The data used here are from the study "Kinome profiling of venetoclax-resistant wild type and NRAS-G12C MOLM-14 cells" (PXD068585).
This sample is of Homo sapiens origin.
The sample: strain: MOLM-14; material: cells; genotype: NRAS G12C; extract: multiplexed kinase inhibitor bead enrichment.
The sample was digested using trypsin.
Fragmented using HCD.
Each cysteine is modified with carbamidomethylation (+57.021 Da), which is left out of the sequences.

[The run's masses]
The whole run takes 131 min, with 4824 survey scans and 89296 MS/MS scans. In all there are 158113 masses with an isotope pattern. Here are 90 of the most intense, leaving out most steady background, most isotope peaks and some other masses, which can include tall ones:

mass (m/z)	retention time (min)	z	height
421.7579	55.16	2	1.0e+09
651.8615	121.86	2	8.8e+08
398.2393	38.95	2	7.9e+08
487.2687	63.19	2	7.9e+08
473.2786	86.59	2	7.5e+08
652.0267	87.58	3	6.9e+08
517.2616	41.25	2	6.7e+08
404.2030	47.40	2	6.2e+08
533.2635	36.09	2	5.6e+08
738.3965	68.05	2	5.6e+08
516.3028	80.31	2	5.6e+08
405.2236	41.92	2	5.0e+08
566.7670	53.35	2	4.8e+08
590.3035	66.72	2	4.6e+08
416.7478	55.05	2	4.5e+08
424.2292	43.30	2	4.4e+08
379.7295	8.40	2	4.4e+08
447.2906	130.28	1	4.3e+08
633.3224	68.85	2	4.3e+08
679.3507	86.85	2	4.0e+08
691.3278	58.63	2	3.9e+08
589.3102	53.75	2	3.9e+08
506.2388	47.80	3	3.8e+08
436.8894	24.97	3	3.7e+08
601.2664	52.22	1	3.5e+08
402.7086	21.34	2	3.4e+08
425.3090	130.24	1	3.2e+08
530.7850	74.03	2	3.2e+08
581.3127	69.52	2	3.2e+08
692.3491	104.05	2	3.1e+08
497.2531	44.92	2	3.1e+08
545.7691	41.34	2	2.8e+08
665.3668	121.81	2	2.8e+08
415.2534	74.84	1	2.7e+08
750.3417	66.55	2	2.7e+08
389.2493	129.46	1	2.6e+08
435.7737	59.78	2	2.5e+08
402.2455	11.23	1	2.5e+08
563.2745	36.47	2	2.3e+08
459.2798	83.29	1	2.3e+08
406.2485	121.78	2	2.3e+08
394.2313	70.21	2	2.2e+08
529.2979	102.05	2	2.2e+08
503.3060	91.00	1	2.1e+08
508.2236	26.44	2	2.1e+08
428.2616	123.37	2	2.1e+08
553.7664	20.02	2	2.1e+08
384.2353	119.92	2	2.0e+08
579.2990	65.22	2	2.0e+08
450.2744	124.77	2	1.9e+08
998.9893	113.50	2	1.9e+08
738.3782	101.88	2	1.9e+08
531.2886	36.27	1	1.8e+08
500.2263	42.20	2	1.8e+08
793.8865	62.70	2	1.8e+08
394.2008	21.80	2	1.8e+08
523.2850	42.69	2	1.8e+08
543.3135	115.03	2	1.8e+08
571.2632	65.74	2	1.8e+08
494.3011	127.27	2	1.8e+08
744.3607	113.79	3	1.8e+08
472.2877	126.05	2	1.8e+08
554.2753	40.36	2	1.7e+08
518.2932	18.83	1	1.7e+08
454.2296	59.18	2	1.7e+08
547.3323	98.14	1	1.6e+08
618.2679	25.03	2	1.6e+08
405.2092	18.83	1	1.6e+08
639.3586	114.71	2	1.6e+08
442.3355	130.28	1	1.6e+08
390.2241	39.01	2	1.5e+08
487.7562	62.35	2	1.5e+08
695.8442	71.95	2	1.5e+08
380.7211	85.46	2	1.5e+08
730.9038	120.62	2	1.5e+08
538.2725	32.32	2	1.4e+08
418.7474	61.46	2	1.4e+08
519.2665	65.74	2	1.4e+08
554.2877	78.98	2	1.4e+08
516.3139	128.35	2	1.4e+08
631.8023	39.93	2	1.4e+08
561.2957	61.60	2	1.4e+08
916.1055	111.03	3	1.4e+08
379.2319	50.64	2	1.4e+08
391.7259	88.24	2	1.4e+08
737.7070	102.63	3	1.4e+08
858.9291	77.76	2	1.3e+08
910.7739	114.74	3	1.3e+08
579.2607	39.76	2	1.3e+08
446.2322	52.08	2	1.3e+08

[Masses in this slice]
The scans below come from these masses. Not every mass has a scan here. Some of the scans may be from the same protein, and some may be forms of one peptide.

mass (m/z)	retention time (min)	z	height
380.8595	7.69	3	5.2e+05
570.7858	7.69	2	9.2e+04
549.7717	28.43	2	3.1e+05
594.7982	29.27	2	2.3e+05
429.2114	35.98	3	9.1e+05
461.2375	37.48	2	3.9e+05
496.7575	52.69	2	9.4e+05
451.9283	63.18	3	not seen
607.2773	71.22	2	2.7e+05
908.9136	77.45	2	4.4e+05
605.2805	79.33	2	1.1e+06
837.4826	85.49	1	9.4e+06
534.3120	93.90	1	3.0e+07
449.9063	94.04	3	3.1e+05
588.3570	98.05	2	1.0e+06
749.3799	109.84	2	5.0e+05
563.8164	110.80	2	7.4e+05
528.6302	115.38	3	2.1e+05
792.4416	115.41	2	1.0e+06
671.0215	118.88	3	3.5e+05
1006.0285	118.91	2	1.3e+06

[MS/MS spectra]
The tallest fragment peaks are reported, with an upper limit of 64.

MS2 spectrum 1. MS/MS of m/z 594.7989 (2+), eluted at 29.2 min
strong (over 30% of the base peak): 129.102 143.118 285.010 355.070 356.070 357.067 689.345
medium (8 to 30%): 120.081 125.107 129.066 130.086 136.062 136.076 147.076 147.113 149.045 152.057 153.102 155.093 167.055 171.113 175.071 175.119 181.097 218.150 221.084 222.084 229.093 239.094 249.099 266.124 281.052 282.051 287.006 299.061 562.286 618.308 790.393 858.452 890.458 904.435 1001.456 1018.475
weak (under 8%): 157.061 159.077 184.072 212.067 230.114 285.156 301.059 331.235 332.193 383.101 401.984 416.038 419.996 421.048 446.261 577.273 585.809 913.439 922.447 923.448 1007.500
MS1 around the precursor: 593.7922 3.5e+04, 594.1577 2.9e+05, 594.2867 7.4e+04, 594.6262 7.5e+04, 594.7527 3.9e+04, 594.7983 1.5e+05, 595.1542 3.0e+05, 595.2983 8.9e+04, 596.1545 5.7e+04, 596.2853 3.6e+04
Fragment assignments: {"147.113": "y1", "218.150": "y2", "331.235": "y3", "446.261": "y4", "618.308": "y6", "689.345": "y7", "790.393": "y8", "904.435": "y9", "1018.475": "y10", "171.113": "b2", "285.156": "b3", "129.102": "y1-H2O", "130.086": "y1-NH3", "1001.456": "y10-NH3", "153.102": "b2-H2O", "143.118": "a2", "230.114": "TAG internal"}
Leading candidate: AVNNTAGDDLAK (firm)

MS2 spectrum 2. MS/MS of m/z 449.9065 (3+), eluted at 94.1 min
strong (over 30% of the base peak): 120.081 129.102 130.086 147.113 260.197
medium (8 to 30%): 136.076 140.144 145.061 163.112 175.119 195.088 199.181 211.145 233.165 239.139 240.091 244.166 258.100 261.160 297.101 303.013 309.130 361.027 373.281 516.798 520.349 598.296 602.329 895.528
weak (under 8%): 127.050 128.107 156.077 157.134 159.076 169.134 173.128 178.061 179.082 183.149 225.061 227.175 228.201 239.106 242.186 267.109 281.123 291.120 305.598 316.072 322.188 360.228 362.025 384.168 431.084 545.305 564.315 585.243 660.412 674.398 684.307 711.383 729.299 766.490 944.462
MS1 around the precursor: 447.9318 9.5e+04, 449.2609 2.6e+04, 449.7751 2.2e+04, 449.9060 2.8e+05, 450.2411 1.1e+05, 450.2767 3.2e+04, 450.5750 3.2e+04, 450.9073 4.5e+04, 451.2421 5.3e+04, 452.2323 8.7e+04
Fragment assignments: {"147.113": "y1", "260.197": "y2", "373.281": "y3", "520.349": "y4", "766.490": "y6", "895.528": "y7", "516.798": "y8++", "545.305": "y9++", "602.329": "y10++", "145.061": "b2", "729.299": "b7", "129.102": "y1-H2O", "130.086": "y1-NH3", "242.186": "y2-H2O", "127.050": "b2-H2O", "195.088": "GH internal", "199.181": "LL-CO internal", "227.175": "LL internal", "233.165": "FL-CO internal", "261.160": "FL internal", "267.109": "HE internal", "309.130": "NGH internal", "360.228": "VFL internal", "120.081": "immonium F"}
Leading candidate: GSNGHEFVFLLK (firm)

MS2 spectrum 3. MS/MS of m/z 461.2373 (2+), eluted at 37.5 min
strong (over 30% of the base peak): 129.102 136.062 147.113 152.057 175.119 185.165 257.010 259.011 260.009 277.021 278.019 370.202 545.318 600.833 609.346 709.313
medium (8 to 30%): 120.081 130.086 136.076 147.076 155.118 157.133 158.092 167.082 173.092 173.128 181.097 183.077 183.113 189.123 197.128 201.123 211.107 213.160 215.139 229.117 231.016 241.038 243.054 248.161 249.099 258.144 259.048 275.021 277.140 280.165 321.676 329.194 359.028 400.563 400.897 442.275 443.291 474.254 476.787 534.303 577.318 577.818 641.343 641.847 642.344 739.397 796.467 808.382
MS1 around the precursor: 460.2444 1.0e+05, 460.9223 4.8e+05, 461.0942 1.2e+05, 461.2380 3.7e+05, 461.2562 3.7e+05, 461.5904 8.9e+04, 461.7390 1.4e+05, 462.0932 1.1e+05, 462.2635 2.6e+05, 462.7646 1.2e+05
Fragment assignments: {"147.113": "y1", "709.313": "y5", "808.382": "y6", "213.160": "b2", "129.102": "y1-H2O", "130.086": "y1-NH3", "258.144": "y2-NH3", "185.165": "a2"}
Leading candidate: IVEDW[+3.9949]QK (tentative)

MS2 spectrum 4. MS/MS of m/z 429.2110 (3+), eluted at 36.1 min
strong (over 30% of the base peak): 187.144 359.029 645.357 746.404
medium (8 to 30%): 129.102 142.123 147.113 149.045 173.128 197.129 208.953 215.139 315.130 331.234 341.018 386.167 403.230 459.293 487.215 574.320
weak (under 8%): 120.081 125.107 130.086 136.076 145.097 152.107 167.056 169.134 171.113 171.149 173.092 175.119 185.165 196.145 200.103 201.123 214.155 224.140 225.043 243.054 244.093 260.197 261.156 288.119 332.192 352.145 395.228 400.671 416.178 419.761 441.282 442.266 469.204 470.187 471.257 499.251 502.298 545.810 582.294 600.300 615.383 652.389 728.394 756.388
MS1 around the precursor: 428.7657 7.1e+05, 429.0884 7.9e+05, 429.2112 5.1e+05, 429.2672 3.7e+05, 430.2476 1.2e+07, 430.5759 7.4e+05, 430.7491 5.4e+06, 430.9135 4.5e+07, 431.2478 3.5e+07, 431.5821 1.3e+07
Fragment assignments: {"175.119": "y1", "352.145": "y5++", "400.671": "y6++", "201.123": "b2", "173.128": "a2"}
Leading candidate: SLVVSPHEDM[+15.9949]R (tentative)

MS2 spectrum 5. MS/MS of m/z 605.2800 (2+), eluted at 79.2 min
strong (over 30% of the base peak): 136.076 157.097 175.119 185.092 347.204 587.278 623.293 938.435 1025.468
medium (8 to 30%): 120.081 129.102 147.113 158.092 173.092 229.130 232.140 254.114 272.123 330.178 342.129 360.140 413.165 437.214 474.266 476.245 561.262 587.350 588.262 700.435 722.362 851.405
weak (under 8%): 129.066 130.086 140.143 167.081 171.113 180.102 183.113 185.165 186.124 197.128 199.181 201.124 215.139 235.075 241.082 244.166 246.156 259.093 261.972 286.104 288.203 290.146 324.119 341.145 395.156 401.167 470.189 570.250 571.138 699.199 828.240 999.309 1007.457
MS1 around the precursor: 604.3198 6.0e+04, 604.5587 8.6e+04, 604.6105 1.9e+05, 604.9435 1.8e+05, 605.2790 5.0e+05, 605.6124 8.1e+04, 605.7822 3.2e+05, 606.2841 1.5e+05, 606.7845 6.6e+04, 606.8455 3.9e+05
Fragment assignments: {"175.119": "y1", "290.146": "y2", "437.214": "y3", "623.293": "y4", "722.362": "y5", "851.405": "y6", "938.435": "y7", "1025.468": "y8", "185.092": "b2", "272.123": "b3", "158.092": "y1-NH3", "1007.457": "y8-H2O", "167.081": "b2-H2O", "254.114": "b3-H2O", "341.145": "b4-H2O", "470.189": "b5-H2O", "157.097": "a2", "401.167": "PSSE internal", "120.081": "immonium F"}
Leading candidate: SPSSEVWFDR (firm)

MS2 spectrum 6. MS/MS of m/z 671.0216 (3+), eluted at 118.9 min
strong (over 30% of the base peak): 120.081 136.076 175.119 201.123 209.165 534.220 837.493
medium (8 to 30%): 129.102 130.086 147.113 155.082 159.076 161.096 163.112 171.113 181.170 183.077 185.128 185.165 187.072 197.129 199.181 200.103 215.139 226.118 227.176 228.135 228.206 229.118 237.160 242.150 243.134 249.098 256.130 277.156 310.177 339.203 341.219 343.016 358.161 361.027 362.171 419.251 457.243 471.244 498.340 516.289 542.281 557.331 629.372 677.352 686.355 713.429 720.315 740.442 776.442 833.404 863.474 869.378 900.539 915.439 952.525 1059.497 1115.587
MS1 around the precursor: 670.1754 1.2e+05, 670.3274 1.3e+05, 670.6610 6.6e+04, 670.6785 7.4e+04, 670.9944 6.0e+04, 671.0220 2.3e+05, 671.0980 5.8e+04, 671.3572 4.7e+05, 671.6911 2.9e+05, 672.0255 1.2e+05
Fragment assignments: {"175.119": "y1", "498.340": "y4", "740.442": "y6", "837.493": "y7", "419.251": "y7++", "952.525": "y8", "1115.587": "y9", "229.118": "b2", "358.161": "b3", "471.244": "b4", "542.281": "b5", "201.123": "a2", "256.130": "PGT internal", "339.203": "QPI internal", "534.220": "PGTYD internal", "136.076": "immonium Y"}
Leading candidate: DLELAVPGTYDPNQPIIR (firm)

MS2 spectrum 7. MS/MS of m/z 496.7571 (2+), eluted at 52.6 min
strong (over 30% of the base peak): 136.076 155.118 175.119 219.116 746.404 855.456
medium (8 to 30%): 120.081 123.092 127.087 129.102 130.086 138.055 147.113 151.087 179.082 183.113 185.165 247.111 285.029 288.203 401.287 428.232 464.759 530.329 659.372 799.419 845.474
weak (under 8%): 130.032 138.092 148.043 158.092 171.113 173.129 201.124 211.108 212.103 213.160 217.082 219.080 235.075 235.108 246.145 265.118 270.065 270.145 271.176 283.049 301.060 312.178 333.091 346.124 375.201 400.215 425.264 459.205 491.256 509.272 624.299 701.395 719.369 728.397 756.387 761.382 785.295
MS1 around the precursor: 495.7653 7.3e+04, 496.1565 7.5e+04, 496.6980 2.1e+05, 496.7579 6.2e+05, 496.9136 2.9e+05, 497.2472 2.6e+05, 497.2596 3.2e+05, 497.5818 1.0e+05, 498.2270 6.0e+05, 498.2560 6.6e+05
Fragment assignments: {"175.119": "y1", "288.203": "y2", "401.287": "y3", "530.329": "y4", "659.372": "y5", "746.404": "y6", "845.474": "y7", "247.111": "b2", "158.092": "y1-NH3", "271.176": "y2-NH3", "728.397": "y6-H2O", "183.113": "b2-CH4SO", "270.145": "b3-CH4SO", "219.116": "a2", "464.759": "precursor-CH4SO++", "346.124": "SEE internal", "459.205": "SEEL internal"}
Leading candidate: M[+15.9949]VSEELIR (firm)

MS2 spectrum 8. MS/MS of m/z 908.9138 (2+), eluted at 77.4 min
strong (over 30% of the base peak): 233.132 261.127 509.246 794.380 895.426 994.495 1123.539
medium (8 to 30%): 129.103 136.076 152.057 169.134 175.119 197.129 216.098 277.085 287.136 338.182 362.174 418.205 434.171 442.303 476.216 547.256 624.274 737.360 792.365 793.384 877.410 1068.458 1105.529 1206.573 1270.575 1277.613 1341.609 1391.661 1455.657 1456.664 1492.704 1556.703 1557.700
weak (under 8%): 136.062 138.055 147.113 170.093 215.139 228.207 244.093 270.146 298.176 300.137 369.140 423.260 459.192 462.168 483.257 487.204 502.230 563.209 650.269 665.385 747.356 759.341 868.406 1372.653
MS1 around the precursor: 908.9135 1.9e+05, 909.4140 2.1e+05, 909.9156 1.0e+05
Fragment assignments: {"175.119": "y1", "338.182": "y2", "509.246": "y4", "624.274": "y5", "737.360": "y6", "794.380": "y7", "895.426": "y8", "994.495": "y9", "1123.539": "y10", "1270.575": "y11", "1341.609": "y12", "1455.657": "y13", "1556.703": "y14", "261.127": "b2", "362.174": "b3", "476.216": "b4", "547.256": "b5", "877.410": "y8-H2O", "1105.529": "y10-H2O", "1206.573": "y11-CH4SO", "1277.613": "y12-CH4SO", "1391.661": "y13-CH4SO", "1492.704": "y14-CH4SO", "197.129": "b2-CH4SO", "298.176": "b3-CH4SO", "459.192": "b4-NH3", "483.257": "b5-CH4SO", "233.132": "a2", "215.139": "LT internal", "216.098": "TN internal", "277.085": "M[+15.9949]E internal", "287.136": "TNA internal", "434.171": "TNAM[+15.9949] internal", "462.168": "NAM[+15.9949]E internal", "136.076": "immonium Y", "1456.664": "y13 isotope", "1557.700": "y14 isotope"}
Leading candidate: M[+15.9949]LTNAM[+15.9949]EVTGLDGNYR (firm)

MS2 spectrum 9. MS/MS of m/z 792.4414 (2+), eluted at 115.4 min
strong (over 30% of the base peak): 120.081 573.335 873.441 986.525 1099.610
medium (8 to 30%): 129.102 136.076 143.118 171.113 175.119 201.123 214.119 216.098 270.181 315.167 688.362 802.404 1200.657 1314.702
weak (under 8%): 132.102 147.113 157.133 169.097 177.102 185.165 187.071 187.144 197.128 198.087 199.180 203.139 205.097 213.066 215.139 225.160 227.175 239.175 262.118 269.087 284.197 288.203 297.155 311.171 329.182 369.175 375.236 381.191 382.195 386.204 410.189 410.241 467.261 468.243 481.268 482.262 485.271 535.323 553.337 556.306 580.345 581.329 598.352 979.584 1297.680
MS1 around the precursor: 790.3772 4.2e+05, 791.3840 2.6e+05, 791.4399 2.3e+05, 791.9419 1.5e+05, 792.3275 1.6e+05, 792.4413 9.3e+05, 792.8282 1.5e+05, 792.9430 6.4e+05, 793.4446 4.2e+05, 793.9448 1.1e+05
Fragment assignments: {"175.119": "y1", "288.203": "y2", "375.236": "y3", "573.335": "y5", "688.362": "y6", "802.404": "y7", "873.441": "y8", "986.525": "y9", "1099.610": "y10", "1200.657": "y11", "1314.702": "y12", "171.113": "b2", "270.181": "b3", "485.271": "b5", "598.352": "b6", "556.306": "y5-NH3", "1297.680": "y12-NH3", "467.261": "b5-H2O", "468.243": "b5-NH3", "580.345": "b6-H2O", "581.329": "b6-NH3", "143.118": "a2", "187.144": "TL-CO internal", "197.128": "TL-H2O internal", "198.087": "NT-H2O internal", "199.180": "LL-CO internal", "201.123": "SL internal", "214.119": "VN internal", "215.139": "TL internal", "216.098": "NT internal", "227.175": "LL internal", "297.155": "VNT-H2O internal", "311.171": "NTL-H2O internal", "315.167": "VNT internal", "329.182": "NTL internal"}
Leading candidate: GLVNTLLANDPTSLR (firm)

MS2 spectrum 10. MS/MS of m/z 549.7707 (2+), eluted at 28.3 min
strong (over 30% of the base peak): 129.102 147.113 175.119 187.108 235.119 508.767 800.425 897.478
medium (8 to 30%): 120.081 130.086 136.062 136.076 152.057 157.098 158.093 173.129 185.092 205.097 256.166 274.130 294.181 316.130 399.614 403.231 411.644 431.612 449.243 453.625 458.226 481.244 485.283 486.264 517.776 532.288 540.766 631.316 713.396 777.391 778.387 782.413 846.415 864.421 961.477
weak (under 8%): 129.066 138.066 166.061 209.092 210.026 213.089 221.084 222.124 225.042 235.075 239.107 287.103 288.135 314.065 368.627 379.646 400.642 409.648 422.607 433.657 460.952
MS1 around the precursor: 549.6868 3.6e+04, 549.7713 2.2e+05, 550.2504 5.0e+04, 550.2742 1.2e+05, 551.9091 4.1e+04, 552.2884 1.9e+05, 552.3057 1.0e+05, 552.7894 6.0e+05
Fragment assignments: {"175.119": "y1", "403.231": "y3", "777.391": "y6", "864.421": "y7", "961.477": "y8", "481.244": "y8++", "235.119": "b2", "158.093": "y1-NH3", "486.264": "y4-CH4SO", "713.396": "y6-CH4SO", "800.425": "y7-CH4SO", "846.415": "y7-H2O", "897.478": "y8-CH4SO", "449.243": "y8-CH4SO++", "517.776": "precursor-CH4SO++", "540.766": "precursor-H2O++"}
Leading candidate: HPSNLM[+15.9949]LDR (firm)

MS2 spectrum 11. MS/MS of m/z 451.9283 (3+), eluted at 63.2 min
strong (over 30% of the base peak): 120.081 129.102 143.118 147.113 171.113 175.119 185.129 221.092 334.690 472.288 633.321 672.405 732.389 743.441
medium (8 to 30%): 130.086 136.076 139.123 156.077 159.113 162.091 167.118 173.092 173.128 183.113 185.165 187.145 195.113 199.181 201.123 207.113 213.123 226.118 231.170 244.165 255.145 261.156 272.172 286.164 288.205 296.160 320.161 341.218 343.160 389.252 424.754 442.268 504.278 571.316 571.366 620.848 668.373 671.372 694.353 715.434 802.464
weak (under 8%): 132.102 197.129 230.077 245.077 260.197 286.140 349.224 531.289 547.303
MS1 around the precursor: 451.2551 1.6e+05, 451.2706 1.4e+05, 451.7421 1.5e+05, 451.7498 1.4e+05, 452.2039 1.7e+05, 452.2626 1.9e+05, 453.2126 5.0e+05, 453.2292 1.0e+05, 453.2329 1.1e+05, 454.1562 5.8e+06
Fragment assignments: {"147.113": "y1", "261.156": "y2", "671.372": "y6", "620.848": "y12++", "171.113": "b2", "286.140": "b3", "343.160": "b4", "129.102": "y1-H2O", "130.086": "y1-NH3", "143.118": "a2"}
Leading candidate: IGDGLVKPEALNK (good)

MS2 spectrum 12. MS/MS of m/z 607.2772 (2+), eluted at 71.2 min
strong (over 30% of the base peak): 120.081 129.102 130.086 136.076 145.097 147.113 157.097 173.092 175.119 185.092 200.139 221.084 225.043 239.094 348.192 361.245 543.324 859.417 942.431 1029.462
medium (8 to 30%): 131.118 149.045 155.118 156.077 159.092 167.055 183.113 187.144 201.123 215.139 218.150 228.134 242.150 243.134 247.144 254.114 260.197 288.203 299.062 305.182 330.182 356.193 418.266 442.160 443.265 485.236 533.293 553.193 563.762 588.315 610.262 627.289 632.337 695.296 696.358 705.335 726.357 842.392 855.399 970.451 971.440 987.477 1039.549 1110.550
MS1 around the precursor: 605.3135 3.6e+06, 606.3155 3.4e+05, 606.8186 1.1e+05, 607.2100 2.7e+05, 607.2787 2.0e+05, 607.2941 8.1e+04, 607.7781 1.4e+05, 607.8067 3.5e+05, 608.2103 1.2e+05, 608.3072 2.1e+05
Against scan 5, the neutral mass is about 3.99 Da heavier. The peaks in common include scan 5's b2 and y1. Moved by the same mass: scan 5's y4 to 627.289, y5 to 726.357, y6 to 855.399, y7 to 942.431, y8 to 1029.462.
Fragment assignments: {"175.119": "y1", "627.289": "y4", "726.357": "y5", "855.399": "y6", "942.431": "y7", "1029.462": "y8", "563.762": "y9++", "185.092": "b2", "610.262": "y4-NH3", "254.114": "b3-H2O", "157.097": "a2", "120.081": "immonium F", "159.092": "immonium W"}
Leading candidate: SPSSEVW[+3.9949]FDR (good)

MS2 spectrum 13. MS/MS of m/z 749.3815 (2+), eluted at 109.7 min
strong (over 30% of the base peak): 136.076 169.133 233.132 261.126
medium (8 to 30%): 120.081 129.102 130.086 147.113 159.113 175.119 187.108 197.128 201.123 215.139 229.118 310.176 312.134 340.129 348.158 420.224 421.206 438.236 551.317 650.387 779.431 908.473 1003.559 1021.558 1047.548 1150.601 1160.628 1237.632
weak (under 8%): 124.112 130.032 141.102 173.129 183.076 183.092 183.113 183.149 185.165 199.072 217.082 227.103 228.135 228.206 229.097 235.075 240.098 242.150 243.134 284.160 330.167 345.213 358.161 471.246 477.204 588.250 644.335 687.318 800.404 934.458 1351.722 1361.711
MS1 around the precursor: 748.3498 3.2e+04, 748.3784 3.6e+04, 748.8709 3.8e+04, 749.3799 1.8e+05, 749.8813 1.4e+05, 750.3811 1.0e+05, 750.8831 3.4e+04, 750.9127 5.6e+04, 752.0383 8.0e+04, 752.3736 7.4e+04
Fragment assignments: {"147.113": "y1", "310.176": "y2", "438.236": "y3", "551.317": "y4", "650.387": "y5", "779.431": "y6", "908.473": "y7", "1021.558": "y8", "1150.601": "y9", "1237.632": "y10", "261.126": "b2", "348.158": "b3", "477.204": "b4", "129.102": "y1-H2O", "130.086": "y1-NH3", "420.224": "y3-H2O", "421.206": "y3-NH3", "197.128": "b2-CH4SO", "284.160": "b3-CH4SO", "233.132": "a2", "173.129": "LS-CO internal", "183.113": "LS-H2O internal", "199.072": "SE-H2O internal", "201.123": "LS internal", "215.139": "EL-CO internal", "217.082": "SE internal", "229.118": "EV internal", "242.150": "IQ internal", "243.134": "EL internal", "330.167": "LSE internal", "358.161": "EEV internal", "471.246": "LEEV internal", "136.076": "immonium Y"}
Leading candidate: M[+15.9949]LSELEEVIQYK (firm)

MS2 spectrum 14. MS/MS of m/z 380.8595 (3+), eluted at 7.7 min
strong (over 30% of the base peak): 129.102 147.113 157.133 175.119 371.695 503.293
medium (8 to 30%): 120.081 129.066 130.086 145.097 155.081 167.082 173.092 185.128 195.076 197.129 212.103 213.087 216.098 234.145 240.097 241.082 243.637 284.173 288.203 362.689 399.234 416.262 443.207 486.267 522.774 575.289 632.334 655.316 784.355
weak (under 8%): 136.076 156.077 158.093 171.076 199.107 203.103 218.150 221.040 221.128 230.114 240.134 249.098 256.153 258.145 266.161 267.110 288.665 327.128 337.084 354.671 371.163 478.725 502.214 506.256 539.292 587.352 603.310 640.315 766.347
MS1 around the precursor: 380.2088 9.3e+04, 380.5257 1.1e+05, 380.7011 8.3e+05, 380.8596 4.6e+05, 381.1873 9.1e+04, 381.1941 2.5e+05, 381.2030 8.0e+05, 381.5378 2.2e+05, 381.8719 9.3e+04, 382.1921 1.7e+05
Fragment assignments: {"147.113": "y1", "284.173": "y2", "655.316": "y5", "784.355": "y6", "443.207": "y7++", "478.725": "y8++", "185.128": "b2", "129.102": "y1-H2O", "130.086": "y1-NH3", "266.161": "y2-H2O", "766.347": "y6-H2O", "157.133": "a2"}
Leading candidate: AIATEDQQHK (firm)

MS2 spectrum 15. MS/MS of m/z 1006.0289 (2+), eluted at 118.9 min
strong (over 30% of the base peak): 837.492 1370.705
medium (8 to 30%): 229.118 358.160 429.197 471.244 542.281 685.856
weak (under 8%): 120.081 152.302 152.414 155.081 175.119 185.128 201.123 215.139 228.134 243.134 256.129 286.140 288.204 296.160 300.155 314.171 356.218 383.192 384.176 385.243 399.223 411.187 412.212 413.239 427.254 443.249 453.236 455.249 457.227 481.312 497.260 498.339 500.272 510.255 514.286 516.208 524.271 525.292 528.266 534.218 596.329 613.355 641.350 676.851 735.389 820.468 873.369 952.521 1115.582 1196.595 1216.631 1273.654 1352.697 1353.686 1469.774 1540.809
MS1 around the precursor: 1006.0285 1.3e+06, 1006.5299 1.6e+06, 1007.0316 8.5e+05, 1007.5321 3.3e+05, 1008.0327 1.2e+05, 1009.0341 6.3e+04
The same neutral mass as scan 6, at another charge and at about the same time. The peaks in common include that scan's b3, b4, b5, y1, y4, y7, y8 and y9.
Fragment assignments: {"175.119": "y1", "288.204": "y2", "498.339": "y4", "837.492": "y7", "952.521": "y8", "1115.582": "y9", "1216.631": "y10", "1273.654": "y11", "1370.705": "y12", "685.856": "y12++", "1469.774": "y13", "735.389": "y13++", "1540.809": "y14", "229.118": "b2", "358.160": "b3", "471.244": "b4", "542.281": "b5", "641.350": "b6", "481.312": "y4-NH3", "820.468": "y7-NH3", "1352.697": "y12-H2O", "1353.686": "y12-NH3", "676.851": "y12-H2O++", "453.236": "b4-H2O", "524.271": "b5-H2O", "201.123": "a2", "443.249": "a4", "514.286": "a5", "613.355": "a6", "155.081": "PG internal", "185.128": "LA internal", "215.139": "LE-CO internal", "243.134": "LE internal", "256.129": "PGT internal", "296.160": "ELA-H2O internal", "314.171": "ELA internal", "356.218": "LEL internal", "413.239": "ELAV internal", "427.254": "LELA internal", "534.218": "PGTYD internal"}
Leading candidate: DLELAVPGTYDPNQPIIR (firm)

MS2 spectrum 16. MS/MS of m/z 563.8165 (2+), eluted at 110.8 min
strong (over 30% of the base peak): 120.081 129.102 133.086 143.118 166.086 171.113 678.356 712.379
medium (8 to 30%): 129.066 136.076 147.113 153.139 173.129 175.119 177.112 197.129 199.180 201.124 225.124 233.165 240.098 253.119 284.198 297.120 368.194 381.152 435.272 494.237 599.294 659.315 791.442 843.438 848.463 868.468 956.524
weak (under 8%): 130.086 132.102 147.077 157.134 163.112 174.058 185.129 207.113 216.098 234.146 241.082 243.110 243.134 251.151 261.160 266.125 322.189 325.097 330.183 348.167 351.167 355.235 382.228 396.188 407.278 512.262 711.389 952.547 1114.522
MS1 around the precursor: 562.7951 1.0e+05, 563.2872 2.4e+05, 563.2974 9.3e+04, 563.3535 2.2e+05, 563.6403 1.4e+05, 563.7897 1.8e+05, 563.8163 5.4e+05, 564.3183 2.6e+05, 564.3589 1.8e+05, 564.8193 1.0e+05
Fragment assignments: {"166.086": "y1", "659.315": "y5", "843.438": "y7", "956.524": "y8", "171.113": "b2", "284.198": "b3", "355.235": "b4", "848.463": "b8", "261.160": "y2-H2O", "143.118": "a2", "322.189": "ALH internal", "381.152": "HQD internal", "435.272": "LALH internal", "494.237": "LHQD internal", "120.081": "immonium F"}
Leading candidate: AVLALHQDLF (firm)

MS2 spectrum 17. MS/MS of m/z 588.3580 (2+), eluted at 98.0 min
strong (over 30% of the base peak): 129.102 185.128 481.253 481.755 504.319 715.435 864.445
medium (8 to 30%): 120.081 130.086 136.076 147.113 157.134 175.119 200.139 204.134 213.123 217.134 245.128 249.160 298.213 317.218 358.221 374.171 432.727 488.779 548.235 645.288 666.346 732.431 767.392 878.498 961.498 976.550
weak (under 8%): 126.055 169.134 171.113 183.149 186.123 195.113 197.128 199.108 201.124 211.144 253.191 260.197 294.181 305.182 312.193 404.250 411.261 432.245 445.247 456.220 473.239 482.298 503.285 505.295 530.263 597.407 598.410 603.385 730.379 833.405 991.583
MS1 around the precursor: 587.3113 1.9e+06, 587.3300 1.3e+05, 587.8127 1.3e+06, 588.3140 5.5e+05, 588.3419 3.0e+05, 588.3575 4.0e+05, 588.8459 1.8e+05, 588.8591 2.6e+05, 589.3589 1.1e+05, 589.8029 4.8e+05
Fragment assignments: {"147.113": "y1", "305.182": "y3", "404.250": "y4", "505.295": "y5", "715.435": "y7", "358.221": "y7++", "878.498": "y8", "991.583": "y9", "185.128": "b2", "298.213": "b3", "129.102": "y1-H2O", "130.086": "y1-NH3", "157.134": "a2", "294.181": "PLT-H2O internal", "312.193": "PLT internal", "411.261": "PLTV internal", "482.298": "PLTVA internal", "136.076": "immonium Y"}
Leading candidate: ALIYPLTVASK (firm)

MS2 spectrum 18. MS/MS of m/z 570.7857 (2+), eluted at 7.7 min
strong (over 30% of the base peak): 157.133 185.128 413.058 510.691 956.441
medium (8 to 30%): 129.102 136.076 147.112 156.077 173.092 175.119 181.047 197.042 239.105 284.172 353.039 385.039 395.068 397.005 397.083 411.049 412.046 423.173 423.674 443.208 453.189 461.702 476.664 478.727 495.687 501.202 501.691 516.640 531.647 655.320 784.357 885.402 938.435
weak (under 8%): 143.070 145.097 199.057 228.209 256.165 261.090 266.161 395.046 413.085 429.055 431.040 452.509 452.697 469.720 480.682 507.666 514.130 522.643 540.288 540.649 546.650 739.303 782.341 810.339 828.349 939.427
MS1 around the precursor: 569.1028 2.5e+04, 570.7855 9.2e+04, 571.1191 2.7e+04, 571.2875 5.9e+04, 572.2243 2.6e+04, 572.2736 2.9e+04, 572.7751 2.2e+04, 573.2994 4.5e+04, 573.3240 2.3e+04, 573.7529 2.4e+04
Same neutral mass as scan 14, in a different charge state and at about the same time. Shared peaks include that scan's b2, y1, y2, y5, y6, y7++ and y8++.
Fragment assignments: {"147.112": "y1", "284.172": "y2", "540.288": "y4", "655.320": "y5", "784.357": "y6", "885.402": "y7", "443.208": "y7++", "956.441": "y8", "478.727": "y8++", "185.128": "b2", "256.165": "b3", "129.102": "y1-H2O", "266.161": "y2-H2O", "938.435": "y8-H2O", "469.720": "y8-H2O++", "157.133": "a2"}
Leading candidate: AIATEDQQHK (firm)

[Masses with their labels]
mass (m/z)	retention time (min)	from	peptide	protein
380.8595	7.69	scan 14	AIATEDQQHK	MTOR
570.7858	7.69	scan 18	AIATEDQQHK	MTOR
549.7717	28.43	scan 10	HPSNLM[+15.9949]LDR	MTOR
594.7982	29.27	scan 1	AVNNTAGDDLAK	MTOR
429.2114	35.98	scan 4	SLVVSPHEDM[+15.9949]R (uncertain)	MTOR, if the peptide is right
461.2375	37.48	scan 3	IVEDW[+3.9949]QK (only a guess)	MTOR, if the peptide is right
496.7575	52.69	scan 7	M[+15.9949]VSEELIR	MTOR
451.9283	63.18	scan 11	IGDGLVKPEALNK	MTOR
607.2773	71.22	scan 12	SPSSEVW[+3.9949]FDR	MTOR
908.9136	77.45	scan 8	M[+15.9949]LTNAM[+15.9949]EVTGLDGNYR	MTOR
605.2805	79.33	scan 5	SPSSEVWFDR	MTOR
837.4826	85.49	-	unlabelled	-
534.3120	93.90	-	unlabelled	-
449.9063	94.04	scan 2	GSNGHEFVFLLK	MTOR
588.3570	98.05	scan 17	ALIYPLTVASK	MTOR
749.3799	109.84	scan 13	M[+15.9949]LSELEEVIQYK	MTOR
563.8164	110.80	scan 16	AVLALHQDLF	MTOR
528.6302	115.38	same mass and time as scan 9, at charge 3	GLVNTLLANDPTSLR	MTOR
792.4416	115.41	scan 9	GLVNTLLANDPTSLR	MTOR
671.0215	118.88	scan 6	DLELAVPGTYDPNQPIIR	MTOR
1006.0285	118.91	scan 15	DLELAVPGTYDPNQPIIR	MTOR

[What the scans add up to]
- Scans 1, 2, 5, 6, 7, 8, 9, 10, 11, 12, 13, 14, 15, 16, 17 and 18: 13 peptides of Serine/threonine-protein kinase mTOR (MTOR, P42345). These scans cover residues 1548-1557, 1595-1606, 1731-1740, 1971-1981, 2011-2018, 2135-2152, 2176-2187, 2203-2217, 2290-2301, 2307-2316, 2340-2348, 2382-2397 and 2483-2495 of its 2549 residues. Scans 3 and 4 may belong here too.